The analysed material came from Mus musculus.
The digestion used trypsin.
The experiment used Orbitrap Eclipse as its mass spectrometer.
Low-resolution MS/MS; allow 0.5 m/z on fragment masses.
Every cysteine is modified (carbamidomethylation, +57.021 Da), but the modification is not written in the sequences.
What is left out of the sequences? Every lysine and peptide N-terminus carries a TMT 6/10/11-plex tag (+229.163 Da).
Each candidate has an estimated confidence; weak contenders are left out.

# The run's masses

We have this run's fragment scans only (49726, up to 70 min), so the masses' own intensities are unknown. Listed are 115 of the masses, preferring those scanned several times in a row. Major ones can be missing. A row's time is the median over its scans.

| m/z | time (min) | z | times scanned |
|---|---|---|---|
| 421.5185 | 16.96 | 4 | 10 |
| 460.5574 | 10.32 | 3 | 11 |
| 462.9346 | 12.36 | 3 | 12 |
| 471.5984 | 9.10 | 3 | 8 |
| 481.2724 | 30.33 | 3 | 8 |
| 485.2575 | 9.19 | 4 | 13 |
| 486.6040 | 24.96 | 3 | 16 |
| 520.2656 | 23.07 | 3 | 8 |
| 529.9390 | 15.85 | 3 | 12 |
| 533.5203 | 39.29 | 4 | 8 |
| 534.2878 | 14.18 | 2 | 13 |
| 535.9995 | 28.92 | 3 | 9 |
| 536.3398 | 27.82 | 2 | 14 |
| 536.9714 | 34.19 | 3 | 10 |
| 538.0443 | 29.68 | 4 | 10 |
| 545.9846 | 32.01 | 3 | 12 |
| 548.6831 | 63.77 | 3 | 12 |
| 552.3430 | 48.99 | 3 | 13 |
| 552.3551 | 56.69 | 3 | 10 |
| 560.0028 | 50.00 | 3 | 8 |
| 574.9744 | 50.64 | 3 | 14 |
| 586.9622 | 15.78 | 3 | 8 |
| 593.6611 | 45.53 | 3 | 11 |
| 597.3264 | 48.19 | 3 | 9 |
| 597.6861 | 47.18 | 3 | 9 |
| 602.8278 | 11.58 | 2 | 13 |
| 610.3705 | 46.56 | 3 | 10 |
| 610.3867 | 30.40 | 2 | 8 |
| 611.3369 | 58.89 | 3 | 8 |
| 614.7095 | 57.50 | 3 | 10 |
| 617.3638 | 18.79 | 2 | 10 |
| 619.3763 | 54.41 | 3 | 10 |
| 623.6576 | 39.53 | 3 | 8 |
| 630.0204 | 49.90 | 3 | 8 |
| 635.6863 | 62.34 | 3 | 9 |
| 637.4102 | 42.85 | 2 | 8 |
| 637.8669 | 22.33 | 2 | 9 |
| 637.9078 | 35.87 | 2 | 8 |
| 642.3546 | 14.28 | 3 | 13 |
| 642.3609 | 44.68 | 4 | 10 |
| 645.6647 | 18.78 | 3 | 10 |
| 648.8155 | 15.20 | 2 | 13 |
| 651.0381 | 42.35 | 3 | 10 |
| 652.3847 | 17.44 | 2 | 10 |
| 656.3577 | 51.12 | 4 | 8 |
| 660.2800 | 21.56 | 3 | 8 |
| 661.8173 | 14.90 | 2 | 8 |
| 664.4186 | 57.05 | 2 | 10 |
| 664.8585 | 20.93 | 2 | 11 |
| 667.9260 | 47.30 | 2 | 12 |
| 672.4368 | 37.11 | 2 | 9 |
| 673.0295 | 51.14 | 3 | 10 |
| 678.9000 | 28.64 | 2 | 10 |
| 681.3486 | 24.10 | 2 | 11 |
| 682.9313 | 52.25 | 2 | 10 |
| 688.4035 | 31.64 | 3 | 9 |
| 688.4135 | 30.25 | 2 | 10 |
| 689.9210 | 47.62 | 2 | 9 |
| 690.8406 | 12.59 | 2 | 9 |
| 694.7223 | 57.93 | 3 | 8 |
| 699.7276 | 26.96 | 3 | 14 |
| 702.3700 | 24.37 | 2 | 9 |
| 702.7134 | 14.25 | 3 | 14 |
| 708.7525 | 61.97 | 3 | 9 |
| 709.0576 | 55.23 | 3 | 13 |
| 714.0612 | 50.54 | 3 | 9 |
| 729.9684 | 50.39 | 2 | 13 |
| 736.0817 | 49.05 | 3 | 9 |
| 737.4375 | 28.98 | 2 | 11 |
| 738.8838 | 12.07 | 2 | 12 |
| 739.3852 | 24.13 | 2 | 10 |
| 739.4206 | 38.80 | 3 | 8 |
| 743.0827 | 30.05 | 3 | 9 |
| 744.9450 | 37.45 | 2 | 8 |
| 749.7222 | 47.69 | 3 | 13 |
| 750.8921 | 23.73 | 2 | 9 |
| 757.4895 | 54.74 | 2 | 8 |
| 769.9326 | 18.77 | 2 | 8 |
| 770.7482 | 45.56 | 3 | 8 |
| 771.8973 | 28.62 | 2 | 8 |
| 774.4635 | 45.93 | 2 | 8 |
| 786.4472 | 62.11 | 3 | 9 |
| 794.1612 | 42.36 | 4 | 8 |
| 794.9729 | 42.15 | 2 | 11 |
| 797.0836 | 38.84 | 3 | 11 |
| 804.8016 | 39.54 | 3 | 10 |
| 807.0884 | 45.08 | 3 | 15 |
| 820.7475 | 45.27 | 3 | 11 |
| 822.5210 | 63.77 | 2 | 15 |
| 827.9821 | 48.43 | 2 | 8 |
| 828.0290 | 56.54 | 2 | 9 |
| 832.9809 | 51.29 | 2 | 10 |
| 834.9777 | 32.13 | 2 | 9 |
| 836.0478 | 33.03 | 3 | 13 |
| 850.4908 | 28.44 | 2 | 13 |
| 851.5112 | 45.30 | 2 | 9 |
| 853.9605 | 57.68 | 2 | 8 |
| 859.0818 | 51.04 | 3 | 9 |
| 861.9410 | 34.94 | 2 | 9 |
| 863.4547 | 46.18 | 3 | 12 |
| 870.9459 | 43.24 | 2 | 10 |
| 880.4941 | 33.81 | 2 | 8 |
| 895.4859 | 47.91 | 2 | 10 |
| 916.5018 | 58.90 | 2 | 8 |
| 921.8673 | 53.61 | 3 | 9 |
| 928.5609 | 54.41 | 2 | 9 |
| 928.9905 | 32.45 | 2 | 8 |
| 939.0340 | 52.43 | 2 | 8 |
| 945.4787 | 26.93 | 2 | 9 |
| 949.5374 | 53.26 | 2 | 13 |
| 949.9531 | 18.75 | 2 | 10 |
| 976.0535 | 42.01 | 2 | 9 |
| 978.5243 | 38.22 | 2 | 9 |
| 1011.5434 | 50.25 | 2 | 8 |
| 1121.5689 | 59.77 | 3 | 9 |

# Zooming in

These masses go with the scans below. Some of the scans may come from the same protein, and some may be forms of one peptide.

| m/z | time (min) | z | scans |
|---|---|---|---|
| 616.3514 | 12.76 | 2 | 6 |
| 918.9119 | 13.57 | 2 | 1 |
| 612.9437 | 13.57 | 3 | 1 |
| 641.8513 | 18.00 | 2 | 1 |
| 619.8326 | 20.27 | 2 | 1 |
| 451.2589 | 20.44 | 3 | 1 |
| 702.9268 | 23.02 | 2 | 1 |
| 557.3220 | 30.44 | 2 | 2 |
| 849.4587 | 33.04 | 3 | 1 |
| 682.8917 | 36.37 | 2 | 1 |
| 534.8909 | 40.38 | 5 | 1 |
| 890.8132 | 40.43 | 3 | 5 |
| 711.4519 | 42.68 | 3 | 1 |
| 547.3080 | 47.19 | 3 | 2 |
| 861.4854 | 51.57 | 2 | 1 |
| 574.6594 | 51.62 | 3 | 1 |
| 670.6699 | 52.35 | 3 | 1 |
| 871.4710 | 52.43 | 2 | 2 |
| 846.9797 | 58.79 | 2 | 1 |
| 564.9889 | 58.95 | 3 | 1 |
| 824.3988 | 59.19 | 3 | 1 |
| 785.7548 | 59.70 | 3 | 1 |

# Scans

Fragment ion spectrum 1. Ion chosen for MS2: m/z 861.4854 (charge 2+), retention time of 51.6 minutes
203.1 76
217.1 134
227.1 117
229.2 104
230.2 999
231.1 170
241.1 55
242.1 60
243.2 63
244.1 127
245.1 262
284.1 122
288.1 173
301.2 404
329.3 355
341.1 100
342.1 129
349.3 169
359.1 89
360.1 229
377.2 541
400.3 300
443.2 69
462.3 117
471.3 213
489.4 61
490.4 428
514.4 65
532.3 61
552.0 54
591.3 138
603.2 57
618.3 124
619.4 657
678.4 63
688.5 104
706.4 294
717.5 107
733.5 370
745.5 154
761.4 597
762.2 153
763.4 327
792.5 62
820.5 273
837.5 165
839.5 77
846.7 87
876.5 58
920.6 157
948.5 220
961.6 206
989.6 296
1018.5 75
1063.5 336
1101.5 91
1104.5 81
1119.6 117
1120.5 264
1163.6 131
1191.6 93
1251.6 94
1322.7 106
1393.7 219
Matched peaks:
mz,ion
377.2,y3+
490.4,y4+
603.2,y5+
761.4,y7+
876.5,y8+
989.6,y9+
1104.5,y10+
1251.6,y11+
1322.7,y12+
1393.7,y13+
329.3,b1+
400.3,b2+
471.3,b3+
618.3,b4+
733.5,b5+
961.6,b7+
1018.5,b8+
1119.6,b9+
688.5,y13-H2O++
1101.5,b9-H2O+
301.2,a1+
443.2,a3+
762.2,y7+ 13C
ID: VAAFDLDGTLITTR
Posterior probability: 99%

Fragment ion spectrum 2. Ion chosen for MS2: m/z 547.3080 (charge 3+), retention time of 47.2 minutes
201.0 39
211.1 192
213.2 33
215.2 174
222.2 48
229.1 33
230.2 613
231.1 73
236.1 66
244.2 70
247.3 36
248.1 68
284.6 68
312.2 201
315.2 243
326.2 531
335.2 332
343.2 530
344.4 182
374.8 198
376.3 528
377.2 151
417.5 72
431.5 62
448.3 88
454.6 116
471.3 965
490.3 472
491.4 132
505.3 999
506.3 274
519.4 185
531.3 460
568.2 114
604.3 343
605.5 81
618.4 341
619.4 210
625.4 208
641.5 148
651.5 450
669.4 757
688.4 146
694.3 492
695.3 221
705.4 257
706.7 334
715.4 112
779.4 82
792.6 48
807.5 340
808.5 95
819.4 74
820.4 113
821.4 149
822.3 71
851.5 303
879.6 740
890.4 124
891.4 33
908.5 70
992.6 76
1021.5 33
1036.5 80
Matched peaks:
mz,ion
376.3,y1+
505.3,y2+
604.3,y3+
417.5,y5++
531.3,b2+
694.3,b3+
807.5,b4+
908.5,b5+
454.6,b5++
1036.5,b6+
568.2,b7++
715.4,y4-NH3+
890.4,b5-H2O+
377.2,y1+ 13C
506.3,y2+ 13C
605.5,y3+ 13C
695.3,b3+ 13C
808.5,b4+ 13C
891.4,b5-H2O+ 13C
ID: WDYLTQVEK
Posterior probability: 90%
Other candidates: SSTINTIM[+15.9949]GNK (5%)

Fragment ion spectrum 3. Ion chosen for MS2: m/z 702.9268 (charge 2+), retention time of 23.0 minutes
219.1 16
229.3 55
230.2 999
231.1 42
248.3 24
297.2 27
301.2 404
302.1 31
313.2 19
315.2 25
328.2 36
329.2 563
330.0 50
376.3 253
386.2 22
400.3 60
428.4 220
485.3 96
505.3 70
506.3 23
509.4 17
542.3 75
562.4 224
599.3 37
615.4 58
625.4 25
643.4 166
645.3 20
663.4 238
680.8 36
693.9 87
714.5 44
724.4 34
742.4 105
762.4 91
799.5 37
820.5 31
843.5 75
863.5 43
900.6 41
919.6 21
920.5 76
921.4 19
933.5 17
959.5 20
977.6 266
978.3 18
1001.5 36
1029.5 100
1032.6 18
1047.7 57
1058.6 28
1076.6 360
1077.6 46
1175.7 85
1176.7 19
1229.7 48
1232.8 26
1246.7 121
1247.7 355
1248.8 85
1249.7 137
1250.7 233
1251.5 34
Matched peaks:
mz,ion
376.3,y1+
505.3,y2+
562.4,y3+
663.4,y4+
762.4,y5+
863.5,y6+
920.5,y7+
977.6,y8+
1076.6,y9+
329.2,b1+
428.4,b2+
485.3,b3+
542.3,b4+
643.4,b5+
742.4,b6+
843.5,b7+
900.6,b8+
1029.5,b9+
959.5,y8-H2O+
1058.6,y9-H2O+
625.4,b5-H2O+
724.4,b6-H2O+
301.2,a1+
400.3,a2+
615.4,a5+
714.5,a6+
1001.5,a9+
693.9,prec-H2O++
506.3,y2+ 13C
921.4,y7+ 13C
1077.6,y9+ 13C
ID: VVGGTVTGEK
Posterior probability: 99%

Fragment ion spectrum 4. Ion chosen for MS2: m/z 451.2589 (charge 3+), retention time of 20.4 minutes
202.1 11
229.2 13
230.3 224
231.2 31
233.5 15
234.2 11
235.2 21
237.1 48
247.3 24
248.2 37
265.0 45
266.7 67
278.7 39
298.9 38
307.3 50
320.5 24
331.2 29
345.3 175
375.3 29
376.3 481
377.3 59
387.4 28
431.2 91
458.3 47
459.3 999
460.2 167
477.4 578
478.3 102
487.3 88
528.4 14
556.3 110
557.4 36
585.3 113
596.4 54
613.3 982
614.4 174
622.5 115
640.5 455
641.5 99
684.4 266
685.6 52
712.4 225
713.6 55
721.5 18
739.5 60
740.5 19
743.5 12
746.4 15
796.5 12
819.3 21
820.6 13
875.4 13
Matched peaks:
mz,ion
376.3,y1+
477.4,y2+
640.5,y3+
739.5,y4+
796.5,y5+
345.3,b1+
459.3,b2+
556.3,b3+
613.3,b4+
307.3,b4++
712.4,b5+
875.4,b6+
622.5,y3-H2O+
431.2,a2+
585.3,a4+
684.4,a5+
230.3,b2++ or y2-H2O++
377.3,y1+ 13C
460.2,b2+ 13C
478.3,y2+ 13C
557.4,b3+ 13C
614.4,b4+ 13C
641.5,y3+ 13C
740.5,y4+ 13C
ID: DNPGVYTK
Posterior probability: 99%

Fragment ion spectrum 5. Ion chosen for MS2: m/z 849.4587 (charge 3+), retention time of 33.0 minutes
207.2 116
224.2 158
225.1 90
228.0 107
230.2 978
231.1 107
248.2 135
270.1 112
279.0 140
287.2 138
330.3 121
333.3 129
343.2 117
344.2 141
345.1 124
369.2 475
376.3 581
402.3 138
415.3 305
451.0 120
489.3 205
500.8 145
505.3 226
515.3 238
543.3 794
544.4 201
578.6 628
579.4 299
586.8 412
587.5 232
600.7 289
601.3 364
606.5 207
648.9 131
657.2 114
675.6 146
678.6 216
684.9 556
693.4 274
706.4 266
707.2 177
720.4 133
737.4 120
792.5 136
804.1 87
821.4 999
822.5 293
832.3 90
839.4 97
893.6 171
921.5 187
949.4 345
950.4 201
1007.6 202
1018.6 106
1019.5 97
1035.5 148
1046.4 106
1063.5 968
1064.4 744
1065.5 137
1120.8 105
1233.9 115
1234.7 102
Matched peaks:
mz,ion
376.3,y1+
505.3,y2+
606.5,y3+
693.4,y4+
792.5,y5+
893.6,y6+
1007.6,y7+
1120.8,y8+
1233.9,y9+
287.2,b1+
344.2,b2+
415.3,b3+
543.3,b4+
706.4,b5+
821.4,b6+
949.4,b7+
1063.5,b8+
601.3,b9++
657.2,b10++
1046.4,b8-NH3+
515.3,a4+
1035.5,a8+
921.5,a7+ or y14++
544.4,b4+ 13C
822.5,b6+ 13C
950.4,b7+ 13C
1064.4,b8+ 13C
1234.7,y9+ 13C
ID: GGAQYDQNHIILNTVSTEK
Posterior probability: 99%

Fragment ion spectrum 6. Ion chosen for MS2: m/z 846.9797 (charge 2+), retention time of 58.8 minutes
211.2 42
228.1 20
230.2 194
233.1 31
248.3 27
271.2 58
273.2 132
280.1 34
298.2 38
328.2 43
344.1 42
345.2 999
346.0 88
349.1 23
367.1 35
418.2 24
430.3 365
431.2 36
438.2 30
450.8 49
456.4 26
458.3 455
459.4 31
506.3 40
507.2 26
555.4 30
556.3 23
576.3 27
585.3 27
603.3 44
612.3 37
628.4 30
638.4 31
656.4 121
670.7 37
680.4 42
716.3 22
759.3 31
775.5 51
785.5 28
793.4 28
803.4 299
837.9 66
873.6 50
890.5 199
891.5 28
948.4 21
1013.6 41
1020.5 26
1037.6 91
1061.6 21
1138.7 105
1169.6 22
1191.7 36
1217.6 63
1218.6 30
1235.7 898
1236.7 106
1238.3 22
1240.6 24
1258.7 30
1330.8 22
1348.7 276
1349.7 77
Matched peaks:
mz,ion
506.3,y4+
680.4,y6+
793.4,y7+
890.5,y8+
1037.6,y9+
1138.7,y10+
1235.7,y11+
1348.7,y12+
345.2,b1+
458.3,b2+
555.4,b3+
656.4,b4+
803.4,b5+
1013.6,b7+
1258.7,b10+
271.2,y2-NH3+
418.2,y3-NH3+
576.3,y5-NH3+
873.6,y8-NH3+
1020.5,y9-NH3+
1217.6,y11-H2O+
1330.8,y12-H2O+
638.4,b4-H2O+
785.5,b5-H2O+
1169.6,b9-H2O+
1240.6,b10-H2O+
430.3,a2+
628.4,a4+
837.9,prec-H2O++
459.4,b2+ 13C
891.5,y8+ 13C
1236.7,y11+ 13C
1349.7,y12+ 13C
ID: DIPTFPLSSAFIR
Posterior probability: 99%

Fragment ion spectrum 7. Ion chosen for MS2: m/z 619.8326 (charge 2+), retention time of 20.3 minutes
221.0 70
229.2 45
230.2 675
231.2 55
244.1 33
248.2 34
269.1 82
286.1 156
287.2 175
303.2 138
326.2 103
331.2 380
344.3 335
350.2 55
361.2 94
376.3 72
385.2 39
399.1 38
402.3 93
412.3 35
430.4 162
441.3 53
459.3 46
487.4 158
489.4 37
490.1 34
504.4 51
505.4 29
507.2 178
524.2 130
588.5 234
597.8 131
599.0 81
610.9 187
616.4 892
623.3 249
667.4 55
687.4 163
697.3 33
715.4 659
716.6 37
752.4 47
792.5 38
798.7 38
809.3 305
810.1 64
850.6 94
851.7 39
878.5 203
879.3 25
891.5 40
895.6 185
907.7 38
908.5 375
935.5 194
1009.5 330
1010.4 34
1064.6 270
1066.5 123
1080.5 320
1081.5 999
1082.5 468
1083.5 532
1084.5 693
Matched peaks:
mz,ion
361.2,y3+
524.2,y4+
623.3,y5+
752.4,y6+
809.3,y7+
908.5,y8+
331.2,b1+
430.4,b2+
487.4,b3+
616.4,b4+
715.4,b5+
878.5,b6+
935.5,b7+
1064.6,b8+
286.1,y2-H2O+
287.2,y2-NH3+
507.2,y4-NH3+
412.3,b2-H2O+
402.3,a2+
459.3,a3+
687.4,a5+
303.2,a1+ or y5-H2O++
610.9,prec-H2O++
716.6,b5+ 13C
810.1,y7+ 13C
879.3,b6+ 13C
ID: TVGEVYGER
Posterior probability: 99%

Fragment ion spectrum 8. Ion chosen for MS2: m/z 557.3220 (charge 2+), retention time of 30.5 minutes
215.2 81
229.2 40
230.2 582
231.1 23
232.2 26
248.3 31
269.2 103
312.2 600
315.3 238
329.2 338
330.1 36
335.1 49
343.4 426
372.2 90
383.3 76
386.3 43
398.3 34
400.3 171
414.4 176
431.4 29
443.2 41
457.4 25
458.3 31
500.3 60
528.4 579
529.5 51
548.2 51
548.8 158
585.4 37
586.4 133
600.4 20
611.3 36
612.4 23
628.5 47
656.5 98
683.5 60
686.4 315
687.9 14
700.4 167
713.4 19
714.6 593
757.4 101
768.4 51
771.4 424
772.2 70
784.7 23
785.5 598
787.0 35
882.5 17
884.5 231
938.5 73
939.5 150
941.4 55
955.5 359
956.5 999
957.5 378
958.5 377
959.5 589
Matched peaks:
mz,ion
232.2,y2+
329.2,y3+
400.3,y4+
586.4,y5+
700.4,y6+
771.4,y7+
343.4,b1+
414.4,b2+
528.4,b3+
714.6,b4+
785.5,b5+
882.5,b6+
939.5,b7+
215.2,y2-NH3+
312.2,y3-NH3+
383.3,y4-NH3+
683.5,y6-NH3+
768.4,b5-NH3+
315.3,a1+
500.3,a3+
529.5,b3+ 13C
772.2,y7+ 13C
ID: LANWAPGR
Posterior probability: 99%

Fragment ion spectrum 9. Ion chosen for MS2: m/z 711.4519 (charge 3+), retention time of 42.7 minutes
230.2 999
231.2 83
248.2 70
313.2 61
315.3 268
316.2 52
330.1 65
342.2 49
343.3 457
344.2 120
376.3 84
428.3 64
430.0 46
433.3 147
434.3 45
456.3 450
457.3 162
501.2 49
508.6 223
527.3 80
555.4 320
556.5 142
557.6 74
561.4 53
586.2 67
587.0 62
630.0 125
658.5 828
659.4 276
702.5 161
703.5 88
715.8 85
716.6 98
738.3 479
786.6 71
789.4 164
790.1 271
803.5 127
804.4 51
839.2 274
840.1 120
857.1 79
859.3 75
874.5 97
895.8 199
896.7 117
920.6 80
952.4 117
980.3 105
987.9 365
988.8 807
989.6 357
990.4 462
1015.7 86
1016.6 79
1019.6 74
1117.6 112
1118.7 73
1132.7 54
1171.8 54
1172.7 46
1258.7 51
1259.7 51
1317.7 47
Matched peaks:
mz,ion
376.3,y1+
433.3,y2+
561.4,y3+
658.5,y4+
1015.7,y5+
508.6,y5++
1171.8,y7+
1258.7,y8+
630.0,y8++
715.8,y10++
789.4,y11++
839.2,y12++
895.8,y13++
343.3,b1+
456.3,b2+
555.4,b3+
702.5,b4+
803.5,b5+
874.5,b6+
1117.6,b9+
738.3,b10++
786.6,b11++
315.3,a1+
428.3,a2+
434.3,y2+ 13C
457.3,b2+ 13C
556.5,b3+ 13C
659.4,y4+ 13C
703.5,b4+ 13C
804.4,b5+ 13C
1118.7,b9+ 13C
1172.7,y7+ 13C
ID: LLVFTASGVKPQGK
Posterior probability: 99%

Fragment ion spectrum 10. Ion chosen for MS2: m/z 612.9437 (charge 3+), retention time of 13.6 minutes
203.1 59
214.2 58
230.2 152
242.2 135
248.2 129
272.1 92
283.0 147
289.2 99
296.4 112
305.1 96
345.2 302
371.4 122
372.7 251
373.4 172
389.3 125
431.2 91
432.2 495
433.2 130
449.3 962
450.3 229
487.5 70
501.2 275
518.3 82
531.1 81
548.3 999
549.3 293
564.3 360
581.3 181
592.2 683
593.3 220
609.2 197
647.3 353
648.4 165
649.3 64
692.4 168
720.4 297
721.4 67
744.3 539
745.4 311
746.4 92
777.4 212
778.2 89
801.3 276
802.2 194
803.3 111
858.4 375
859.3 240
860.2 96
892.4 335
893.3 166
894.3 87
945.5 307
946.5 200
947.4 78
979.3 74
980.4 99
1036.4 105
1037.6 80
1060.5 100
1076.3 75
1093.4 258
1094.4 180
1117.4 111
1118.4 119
Matched peaks:
mz,ion
289.2,y2+
449.3,y3+
548.3,y4+
647.3,y5+
744.3,y6+
372.7,y6++
801.3,y7+
858.4,y8+
945.5,y9+
1060.5,y10+
1117.4,y11+
345.2,b1+
432.2,b2+
592.2,b3+
720.4,b4+
777.4,b5+
892.4,b6+
979.3,b7+
1036.4,b8+
1093.4,b9+
272.1,y2-NH3+
1076.3,b9-NH3+
564.3,a3+
433.2,b2+ 13C
450.3,y3+ 13C
549.3,y4+ 13C
593.3,b3+ 13C
648.4,y5+ 13C
721.4,b4+ 13C
745.4,y6+ 13C
859.3,y8+ 13C
893.3,b6+ 13C
946.5,y9+ 13C
1037.6,b8+ 13C
1094.4,b9+ 13C
ID: DSCQGDSGGPVVCNR
Posterior probability: 99%

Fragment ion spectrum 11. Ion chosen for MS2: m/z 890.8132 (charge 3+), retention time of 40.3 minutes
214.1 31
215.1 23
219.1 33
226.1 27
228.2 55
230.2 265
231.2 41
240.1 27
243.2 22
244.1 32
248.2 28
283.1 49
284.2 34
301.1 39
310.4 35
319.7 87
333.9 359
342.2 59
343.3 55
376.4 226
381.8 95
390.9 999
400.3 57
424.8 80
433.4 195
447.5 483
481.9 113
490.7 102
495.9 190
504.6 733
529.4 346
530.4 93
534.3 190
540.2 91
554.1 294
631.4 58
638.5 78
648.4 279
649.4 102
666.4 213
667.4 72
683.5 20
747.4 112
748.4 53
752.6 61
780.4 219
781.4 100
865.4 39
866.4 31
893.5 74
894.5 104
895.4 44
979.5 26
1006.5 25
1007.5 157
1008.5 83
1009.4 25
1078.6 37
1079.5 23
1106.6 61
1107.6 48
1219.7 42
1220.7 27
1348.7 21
Matched peaks:
mz,ion
376.4,y1+
534.3,y3+
648.4,y4+
747.4,y5+
894.5,y6+
343.3,b1+
400.3,b2+
529.4,b3+
666.4,b4+
333.9,b4++
780.4,b5+
390.9,b5++
893.5,b6+
1007.5,b7+
504.6,b7++
1106.6,b8+
554.1,b8++
1219.7,b9+
1348.7,b10+
631.4,y4-NH3+
381.8,b5-H2O++
979.5,a7+
1078.6,a8+
530.4,b3+ 13C
649.4,y4+ 13C
667.4,b4+ 13C
748.4,y5+ 13C
781.4,b5+ 13C
895.4,y6+ 13C
1008.5,b7+ 13C
1107.6,b8+ 13C
1220.7,b9+ 13C
ID: LGEHNINVLEGNEQFVNSAK
Posterior probability: 99%

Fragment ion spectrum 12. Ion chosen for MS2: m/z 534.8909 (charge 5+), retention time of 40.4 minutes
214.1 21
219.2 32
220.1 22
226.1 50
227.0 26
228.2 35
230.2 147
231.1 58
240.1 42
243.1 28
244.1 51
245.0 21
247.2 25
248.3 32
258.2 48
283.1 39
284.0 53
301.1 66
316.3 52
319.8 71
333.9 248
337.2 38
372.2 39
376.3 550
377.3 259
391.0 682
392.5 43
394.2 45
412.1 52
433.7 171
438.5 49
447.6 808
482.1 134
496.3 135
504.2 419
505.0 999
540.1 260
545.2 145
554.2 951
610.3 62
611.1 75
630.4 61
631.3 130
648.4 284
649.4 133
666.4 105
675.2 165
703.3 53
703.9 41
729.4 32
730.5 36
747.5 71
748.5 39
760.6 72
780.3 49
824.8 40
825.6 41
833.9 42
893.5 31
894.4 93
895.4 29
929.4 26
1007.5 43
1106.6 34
The same neutral mass as scan 11, in a different charge state and at about the same time. Recurring here: that scan's b7+, b7++, b8+, b8++, y1+, y4+, y5+ and y6+.
Matched peaks:
mz,ion
376.3,y1+
648.4,y4+
747.5,y5+
894.4,y6+
666.4,b4+
333.9,b4++
780.3,b5+
391.0,b5++
893.5,b6+
1007.5,b7+
504.2,b7++
1106.6,b8+
554.2,b8++
610.3,b9++
675.2,b10++
760.6,b12++
630.4,y4-H2O+
729.4,y5-H2O+
372.2,a2+
447.6,b6++ or y6++
649.4,y4+ 13C
748.5,y5+ 13C
895.4,y6+ 13C
ID: LGEHNINVLEGNEQFVNSAK
Posterior probability: 99%

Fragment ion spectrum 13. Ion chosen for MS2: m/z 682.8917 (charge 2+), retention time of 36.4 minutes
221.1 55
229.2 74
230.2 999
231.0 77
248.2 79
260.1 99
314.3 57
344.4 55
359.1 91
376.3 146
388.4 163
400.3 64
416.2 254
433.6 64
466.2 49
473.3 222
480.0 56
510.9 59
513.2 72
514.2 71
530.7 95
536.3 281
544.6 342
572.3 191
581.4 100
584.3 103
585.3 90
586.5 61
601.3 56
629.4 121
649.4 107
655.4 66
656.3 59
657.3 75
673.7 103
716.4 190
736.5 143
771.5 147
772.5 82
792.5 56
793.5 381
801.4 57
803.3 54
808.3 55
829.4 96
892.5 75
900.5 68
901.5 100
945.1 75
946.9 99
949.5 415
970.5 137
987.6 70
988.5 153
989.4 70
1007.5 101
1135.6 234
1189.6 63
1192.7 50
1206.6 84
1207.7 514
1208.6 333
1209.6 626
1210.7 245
Matched peaks:
mz,ion
376.3,y1+
536.3,y2+
649.4,y3+
736.5,y4+
793.5,y5+
892.5,y6+
949.5,y7+
416.2,b1+
473.3,b2+
572.3,b3+
629.4,b4+
716.4,b5+
829.4,b6+
466.2,y7-H2O++
601.3,a4+
388.4,a1+ or y5-H2O++
ID: WGVGSICK
Posterior probability: 99%

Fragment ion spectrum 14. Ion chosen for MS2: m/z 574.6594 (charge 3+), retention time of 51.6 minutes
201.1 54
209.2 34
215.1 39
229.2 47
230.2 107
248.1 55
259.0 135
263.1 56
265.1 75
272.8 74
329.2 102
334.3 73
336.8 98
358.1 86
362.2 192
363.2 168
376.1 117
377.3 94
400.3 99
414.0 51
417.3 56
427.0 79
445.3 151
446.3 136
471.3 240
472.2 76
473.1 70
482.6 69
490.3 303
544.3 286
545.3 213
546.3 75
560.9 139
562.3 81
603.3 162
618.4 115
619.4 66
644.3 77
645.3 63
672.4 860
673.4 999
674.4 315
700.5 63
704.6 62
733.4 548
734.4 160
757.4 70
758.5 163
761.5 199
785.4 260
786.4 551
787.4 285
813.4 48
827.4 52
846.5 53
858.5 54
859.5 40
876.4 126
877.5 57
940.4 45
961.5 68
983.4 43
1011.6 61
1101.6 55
The same neutral mass as scan 1, at another charge and at about the same time. Shared peaks include that scan's b3+, b4+, b5+, b7+, y4+, y5+, y7+ and y8+.
Matched peaks:
mz,ion
490.3,y4+
603.3,y5+
704.6,y6+
761.5,y7+
876.4,y8+
329.2,b1+
400.3,b2+
471.3,b3+
618.4,b4+
733.4,b5+
846.5,b6+
961.5,b7+
673.4,b11++
858.5,y8-H2O+
1101.6,b9-H2O+
544.3,y10-NH3++ or y10-H2O++
734.4,b5+ 13C
877.5,y8+ 13C
ID: VAAFDLDGTLITTR
Posterior probability: 99%

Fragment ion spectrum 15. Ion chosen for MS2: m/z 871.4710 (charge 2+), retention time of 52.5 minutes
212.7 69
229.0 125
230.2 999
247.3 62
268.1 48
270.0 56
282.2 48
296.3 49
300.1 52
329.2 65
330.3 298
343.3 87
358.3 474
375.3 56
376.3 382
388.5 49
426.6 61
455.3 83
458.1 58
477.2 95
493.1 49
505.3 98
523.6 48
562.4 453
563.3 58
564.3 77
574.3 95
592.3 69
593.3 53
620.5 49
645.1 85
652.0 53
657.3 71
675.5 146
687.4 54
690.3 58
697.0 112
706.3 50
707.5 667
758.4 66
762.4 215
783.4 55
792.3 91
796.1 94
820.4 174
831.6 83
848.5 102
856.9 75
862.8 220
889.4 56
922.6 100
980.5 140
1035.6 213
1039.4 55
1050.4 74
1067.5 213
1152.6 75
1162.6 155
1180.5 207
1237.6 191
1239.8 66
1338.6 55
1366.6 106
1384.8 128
Matched peaks:
mz,ion
376.3,y1+
562.4,y2+
675.5,y3+
762.4,y4+
922.6,y5+
1035.6,y6+
1237.6,y8+
1384.8,y9+
358.3,b1+
505.3,b2+
592.3,b3+
707.5,b4+
820.4,b5+
980.5,b6+
1067.5,b7+
1180.5,b8+
1366.6,b9+
657.3,y3-H2O+
574.3,b3-H2O+
690.3,b4-NH3+
1050.4,b7-NH3+
1162.6,b8-H2O+
330.3,a1+
477.2,a2+
564.3,a3+
1039.4,a7+
1152.6,a8+
1338.6,a9+
563.3,y2+ 13C
ID: QFSDICSLWK
Posterior probability: 99%

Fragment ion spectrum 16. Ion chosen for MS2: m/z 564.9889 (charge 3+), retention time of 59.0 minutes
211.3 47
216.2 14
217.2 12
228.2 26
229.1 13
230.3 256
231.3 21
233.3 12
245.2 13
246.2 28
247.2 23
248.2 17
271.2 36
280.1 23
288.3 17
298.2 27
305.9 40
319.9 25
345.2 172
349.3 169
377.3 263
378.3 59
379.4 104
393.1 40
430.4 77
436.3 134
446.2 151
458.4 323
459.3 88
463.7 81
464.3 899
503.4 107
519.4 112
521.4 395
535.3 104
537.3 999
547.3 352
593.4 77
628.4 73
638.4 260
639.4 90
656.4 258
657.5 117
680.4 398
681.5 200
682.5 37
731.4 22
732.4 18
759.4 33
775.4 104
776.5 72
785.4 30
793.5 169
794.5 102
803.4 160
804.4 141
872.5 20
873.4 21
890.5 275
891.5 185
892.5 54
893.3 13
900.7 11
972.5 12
The same neutral mass as scan 6, at another charge and at about the same time. The peaks in common include that scan's b1+, b2+, b4+, b5+, y6+, y7+ and y8+.
Matched peaks:
mz,ion
593.4,y5+
680.4,y6+
793.5,y7+
890.5,y8+
446.2,y8++
519.4,y9++
345.2,b1+
458.4,b2+
656.4,b4+
803.4,b5+
271.2,y2-NH3+
537.3,b3-H2O+
638.4,b4-H2O+
785.4,b5-H2O+
430.4,a2+
628.4,a4+
459.3,b2+ 13C
639.4,b4-H2O+ 13C
657.5,b4+ 13C
681.5,y6+ 13C
794.5,y7+ 13C
891.5,y8+ 13C
ID: DIPTFPLSSAFIR
Posterior probability: 99%

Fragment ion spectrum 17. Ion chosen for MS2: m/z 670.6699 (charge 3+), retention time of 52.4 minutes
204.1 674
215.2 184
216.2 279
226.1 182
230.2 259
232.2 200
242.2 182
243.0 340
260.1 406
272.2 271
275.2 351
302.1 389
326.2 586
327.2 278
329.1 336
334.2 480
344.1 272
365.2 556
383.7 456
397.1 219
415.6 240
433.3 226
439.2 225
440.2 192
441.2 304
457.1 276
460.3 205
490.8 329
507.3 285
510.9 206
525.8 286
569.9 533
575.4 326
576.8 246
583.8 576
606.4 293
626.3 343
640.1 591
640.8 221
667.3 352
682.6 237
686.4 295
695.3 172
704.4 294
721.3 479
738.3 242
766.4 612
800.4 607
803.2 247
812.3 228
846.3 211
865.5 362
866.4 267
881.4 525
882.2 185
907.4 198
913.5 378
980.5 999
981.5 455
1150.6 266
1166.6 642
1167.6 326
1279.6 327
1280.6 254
Matched peaks:
mz,ion
204.1,y2+
275.2,y3+
329.1,b1+
766.4,b4+
865.5,b5+
433.3,b5++
980.5,b6+
1166.6,b7+
583.8,b7++
1279.6,b8+
640.8,b8++
704.4,b9++
812.3,b11++
803.2,b11-H2O++
575.4,a3+
695.3,b9-H2O++ or y12-H2O++
981.5,b6+ 13C
1167.6,b7+ 13C
1280.6,b8+ 13C
ID: VCNYVDWIQNTIAAN
Posterior probability: 99%

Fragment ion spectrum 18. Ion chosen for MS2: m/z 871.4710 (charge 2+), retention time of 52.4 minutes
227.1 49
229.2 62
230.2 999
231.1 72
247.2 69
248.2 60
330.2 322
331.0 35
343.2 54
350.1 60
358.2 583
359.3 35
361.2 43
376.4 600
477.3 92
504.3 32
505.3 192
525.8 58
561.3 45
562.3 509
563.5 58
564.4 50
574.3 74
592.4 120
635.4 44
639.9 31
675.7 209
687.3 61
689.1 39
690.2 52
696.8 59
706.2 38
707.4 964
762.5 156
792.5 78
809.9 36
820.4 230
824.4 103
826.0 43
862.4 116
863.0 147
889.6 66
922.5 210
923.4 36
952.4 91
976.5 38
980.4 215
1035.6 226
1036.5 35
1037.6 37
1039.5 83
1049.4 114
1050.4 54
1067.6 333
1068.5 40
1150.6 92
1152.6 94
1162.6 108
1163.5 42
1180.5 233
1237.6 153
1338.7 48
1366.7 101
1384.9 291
The same precursor as scan 15 and at about the same time. Recurring here: scan 15's b9+, y1+, y2+, y4+, y5+, y6+, y8+ and y9+.
Matched peaks:
mz,ion
376.4,y1+
562.3,y2+
762.5,y4+
922.5,y5+
1035.6,y6+
1150.6,y7+
1237.6,y8+
1384.9,y9+
358.2,b1+
505.3,b2+
592.4,b3+
707.4,b4+
820.4,b5+
980.4,b6+
1067.6,b7+
1180.5,b8+
1366.7,b9+
574.3,b3-H2O+
690.2,b4-NH3+
1049.4,b7-H2O+
1162.6,b8-H2O+
330.2,a1+
477.3,a2+
792.5,a5+
952.4,a6+
1039.5,a7+
1152.6,a8+
1338.7,a9+
862.4,prec-H2O++
923.4,y5+ 13C
1036.5,y6+ 13C
1068.5,b7+ 13C
ID: QFSDICSLWK
Posterior probability: 99%

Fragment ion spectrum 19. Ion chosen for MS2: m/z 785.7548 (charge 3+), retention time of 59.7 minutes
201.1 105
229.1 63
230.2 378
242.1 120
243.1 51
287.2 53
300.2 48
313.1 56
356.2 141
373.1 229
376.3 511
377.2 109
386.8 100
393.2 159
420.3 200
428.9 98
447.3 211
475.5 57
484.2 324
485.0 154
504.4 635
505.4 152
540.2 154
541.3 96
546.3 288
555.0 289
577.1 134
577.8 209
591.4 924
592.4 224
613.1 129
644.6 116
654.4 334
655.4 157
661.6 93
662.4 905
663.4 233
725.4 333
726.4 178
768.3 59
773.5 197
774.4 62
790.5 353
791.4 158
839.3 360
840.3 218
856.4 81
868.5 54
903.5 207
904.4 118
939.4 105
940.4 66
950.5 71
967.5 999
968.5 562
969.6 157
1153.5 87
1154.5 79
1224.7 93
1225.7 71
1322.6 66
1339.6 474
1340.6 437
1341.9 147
Matched peaks:
mz,ion
376.3,y1+
447.3,y2+
504.4,y3+
591.4,y4+
662.4,y5+
790.5,y6+
903.5,y7+
393.2,b1+
540.2,b2+
654.4,b3+
725.4,b4+
839.3,b5+
420.3,b5++
967.5,b6+
484.2,b6++
1153.5,b7+
1224.7,b8+
613.1,b8++
1339.6,b9+
773.5,y6-NH3+
950.5,b6-NH3+
1322.6,b9-NH3+
661.6,b9-H2O++
939.4,a6+
377.2,y1+ 13C
505.4,y3+ 13C
592.4,y4+ 13C
655.4,b3+ 13C
663.4,y5+ 13C
726.4,b4+ 13C
791.4,y6+ 13C
840.3,b5+ 13C
904.4,y7+ 13C
968.5,b6+ 13C
1154.5,b7+ 13C
1225.7,b8+ 13C
1340.6,b9+ 13C
ID: YFNANQWADILQASGAK
Posterior probability: 99%

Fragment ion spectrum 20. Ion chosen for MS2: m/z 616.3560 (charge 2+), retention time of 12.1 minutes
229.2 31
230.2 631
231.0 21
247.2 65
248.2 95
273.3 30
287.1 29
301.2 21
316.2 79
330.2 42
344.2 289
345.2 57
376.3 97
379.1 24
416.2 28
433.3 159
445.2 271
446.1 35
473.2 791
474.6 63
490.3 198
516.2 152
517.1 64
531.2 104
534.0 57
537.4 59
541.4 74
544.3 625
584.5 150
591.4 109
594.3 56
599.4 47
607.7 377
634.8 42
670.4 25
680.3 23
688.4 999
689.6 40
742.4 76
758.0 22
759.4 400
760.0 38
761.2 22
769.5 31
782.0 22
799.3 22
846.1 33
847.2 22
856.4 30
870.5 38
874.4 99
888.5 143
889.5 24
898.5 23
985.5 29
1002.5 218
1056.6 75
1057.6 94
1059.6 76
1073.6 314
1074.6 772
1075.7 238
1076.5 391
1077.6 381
Matched peaks:
mz,ion
376.3,y1+
433.3,y2+
490.3,y3+
591.4,y4+
688.4,y5+
759.4,y6+
888.5,y7+
344.2,b1+
473.2,b2+
544.3,b3+
742.4,b5+
799.3,b6+
856.4,b7+
416.2,y2-NH3+
670.4,y5-H2O+
870.5,y7-H2O+
316.2,a1+
445.2,a2+
516.2,a3+
607.7,prec-H2O++
889.5,y7+ 13C
ID: NEAPTGGK
Posterior probability: 99%

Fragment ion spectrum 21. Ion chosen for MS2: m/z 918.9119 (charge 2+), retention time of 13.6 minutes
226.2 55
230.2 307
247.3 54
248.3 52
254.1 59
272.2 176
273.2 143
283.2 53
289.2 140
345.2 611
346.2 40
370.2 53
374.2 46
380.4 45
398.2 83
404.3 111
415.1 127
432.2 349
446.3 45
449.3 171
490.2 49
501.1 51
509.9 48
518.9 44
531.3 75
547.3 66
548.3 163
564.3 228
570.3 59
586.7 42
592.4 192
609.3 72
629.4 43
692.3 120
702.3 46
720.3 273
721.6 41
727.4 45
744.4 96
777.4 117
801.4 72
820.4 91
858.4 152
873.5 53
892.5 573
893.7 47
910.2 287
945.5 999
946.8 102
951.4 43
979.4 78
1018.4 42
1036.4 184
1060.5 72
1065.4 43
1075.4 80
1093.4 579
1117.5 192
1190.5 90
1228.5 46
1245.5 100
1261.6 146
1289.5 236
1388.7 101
Same neutral mass as scan 10, in a different charge state and at about the same time. Shared peaks include scan 10's y3+, y4+, y6+, y7+, y8+, y9+, y10+ and y11+.
Matched peaks:
mz,ion
289.2,y2+
449.3,y3+
548.3,y4+
744.4,y6+
801.4,y7+
858.4,y8+
945.5,y9+
1060.5,y10+
1117.5,y11+
1245.5,y12+
345.2,b1+
432.2,b2+
592.4,b3+
720.3,b4+
777.4,b5+
892.5,b6+
979.4,b7+
1036.4,b8+
1093.4,b9+
1190.5,b10+
1289.5,b11+
1388.7,b12+
272.2,y2-NH3+
531.3,y4-NH3+
629.4,y5-H2O+
727.4,y6-NH3+
1228.5,y12-NH3+
702.3,b4-H2O+
1018.4,b8-H2O+
1075.4,b9-H2O+
404.3,a2+
564.3,a3+
692.3,a4+
951.4,a7+
1065.4,a9+
1261.6,a11+
910.2,prec-H2O++
ID: DSCQGDSGGPVVCNR
Posterior probability: 99%

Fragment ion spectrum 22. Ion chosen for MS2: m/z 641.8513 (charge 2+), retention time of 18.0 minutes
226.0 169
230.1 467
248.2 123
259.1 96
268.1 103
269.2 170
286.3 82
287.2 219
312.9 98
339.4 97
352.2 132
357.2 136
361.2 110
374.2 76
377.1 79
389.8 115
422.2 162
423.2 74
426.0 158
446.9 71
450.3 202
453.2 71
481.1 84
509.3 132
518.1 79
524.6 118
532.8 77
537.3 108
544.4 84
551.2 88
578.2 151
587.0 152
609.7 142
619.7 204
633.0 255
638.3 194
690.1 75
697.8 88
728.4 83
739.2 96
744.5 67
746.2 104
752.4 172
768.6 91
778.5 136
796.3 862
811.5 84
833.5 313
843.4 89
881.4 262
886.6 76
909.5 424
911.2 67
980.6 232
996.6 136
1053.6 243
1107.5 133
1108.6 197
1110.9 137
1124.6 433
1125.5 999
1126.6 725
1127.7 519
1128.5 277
Matched peaks:
mz,ion
374.2,y3+
544.4,y5+
833.5,y8+
996.6,y9+
287.2,b1+
450.3,b2+
537.3,b3+
638.3,b4+
796.3,b6+
909.5,b7+
980.6,b8+
1108.6,b9+
357.2,y3-NH3+
728.4,y7-H2O+
778.5,b6-H2O+
259.1,a1+
422.2,a2+
509.3,a3+
633.0,prec-H2O++
ID: GYSTTGLAQR
Posterior probability: 99%

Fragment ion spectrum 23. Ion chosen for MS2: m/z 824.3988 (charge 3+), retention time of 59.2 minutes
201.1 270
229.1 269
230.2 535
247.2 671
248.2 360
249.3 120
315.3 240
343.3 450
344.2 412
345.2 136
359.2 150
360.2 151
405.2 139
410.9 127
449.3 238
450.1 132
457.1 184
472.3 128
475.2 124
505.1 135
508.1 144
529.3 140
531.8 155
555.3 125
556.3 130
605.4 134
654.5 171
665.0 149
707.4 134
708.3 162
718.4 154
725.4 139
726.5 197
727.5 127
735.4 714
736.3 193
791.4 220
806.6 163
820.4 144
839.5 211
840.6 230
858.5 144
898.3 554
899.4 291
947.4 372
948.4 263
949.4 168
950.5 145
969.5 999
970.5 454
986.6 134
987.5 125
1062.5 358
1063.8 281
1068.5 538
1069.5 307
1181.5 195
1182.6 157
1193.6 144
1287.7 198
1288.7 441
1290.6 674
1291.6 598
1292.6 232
Matched peaks:
mz,ion
405.2,y3+
605.4,y5+
718.4,y6+
947.4,y9+
1062.5,y10+
531.8,y10++
1193.6,y11+
1290.6,y12+
505.1,b2+
735.4,b4+
898.3,b5+
1068.5,b7+
1181.5,b8+
791.4,b12++
969.5,b16++ or b6+
736.3,b4+ 13C
899.4,b5+ 13C
948.4,y9+ 13C
1069.5,b7+ 13C
1182.6,b8+ 13C
1291.6,y12+ 13C
ID: DCTEYAVLPMDGATLAEVMR
Posterior probability: 99%

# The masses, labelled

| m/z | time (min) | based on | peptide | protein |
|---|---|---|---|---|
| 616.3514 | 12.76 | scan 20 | NEAPTGGK | Slc44a4 |
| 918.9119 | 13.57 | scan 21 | DSCQGDSGGPVVCNR | a variant or close relative of Try4 |
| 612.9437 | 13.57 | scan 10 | DSCQGDSGGPVVCNR | a variant or close relative of Try4 |
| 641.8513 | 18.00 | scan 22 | GYSTTGLAQR | Slc44a4 |
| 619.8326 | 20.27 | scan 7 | TVGEVYGER | Slc44a4 |
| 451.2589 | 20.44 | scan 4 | DNPGVYTK | Try4 (or a close relative) |
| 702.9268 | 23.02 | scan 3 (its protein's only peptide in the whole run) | VVGGTVTGEK | Adgre1 (rests on one peptide) |
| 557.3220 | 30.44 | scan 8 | LANWAPGR | Pnkp |
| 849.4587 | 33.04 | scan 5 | GGAQYDQNHIILNTVSTEK | Crybg1 |
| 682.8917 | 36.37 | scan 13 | WGVGSICK | Fuca2 |
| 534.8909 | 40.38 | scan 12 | LGEHNINVLEGNEQFVNSAK | Try4 (or a close relative) |
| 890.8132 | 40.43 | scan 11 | LGEHNINVLEGNEQFVNSAK | Try4 (or a close relative) |
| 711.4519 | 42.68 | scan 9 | LLVFTASGVKPQGK | Pnkp |
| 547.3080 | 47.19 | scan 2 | WDYLTQVEK | Cacybp |
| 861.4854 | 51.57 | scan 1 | VAAFDLDGTLITTR | Pnkp |
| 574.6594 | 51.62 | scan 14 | VAAFDLDGTLITTR | Pnkp |
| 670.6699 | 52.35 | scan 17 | VCNYVDWIQNTIAAN | Try4 |
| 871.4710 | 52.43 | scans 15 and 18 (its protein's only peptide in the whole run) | QFSDICSLWK | Slc26a6 (rests on one peptide) |
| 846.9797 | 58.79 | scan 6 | DIPTFPLSSAFIR | Slc44a4 |
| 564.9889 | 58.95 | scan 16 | DIPTFPLSSAFIR | Slc44a4 |
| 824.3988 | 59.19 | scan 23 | DCTEYAVLPMDGATLAEVMR | Cluh |
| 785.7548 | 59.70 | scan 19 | YFNANQWADILQASGAK | Fuca2 |

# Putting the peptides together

- Scans 1, 8, 9 and 14: 3 peptides of Bifunctional polynucleotide phosphatase/kinase (Pnkp, Q9JLV6). These scans cover residues 152-179 and 293-300 of its 522 residues.
- Scans 4, 10, 11, 12, 17 and 21: 4 peptides of Trypsin-4 (Try4, Q9R0T7) or of its close relatives.
- Scans 6, 7, 16, 20 and 22: 4 peptides of Choline transporter-like protein 4 (Slc44a4, Q91VA1). These scans cover residues 133-141, 425-434, 478-490 and 696-703 of its 707 residues.
- Scans 13 and 19: 2 peptides of Plasma alpha-L-fucosidase (Fuca2, Q99KR8). These scans cover residues 105-121 and 257-264 of its 461 residues.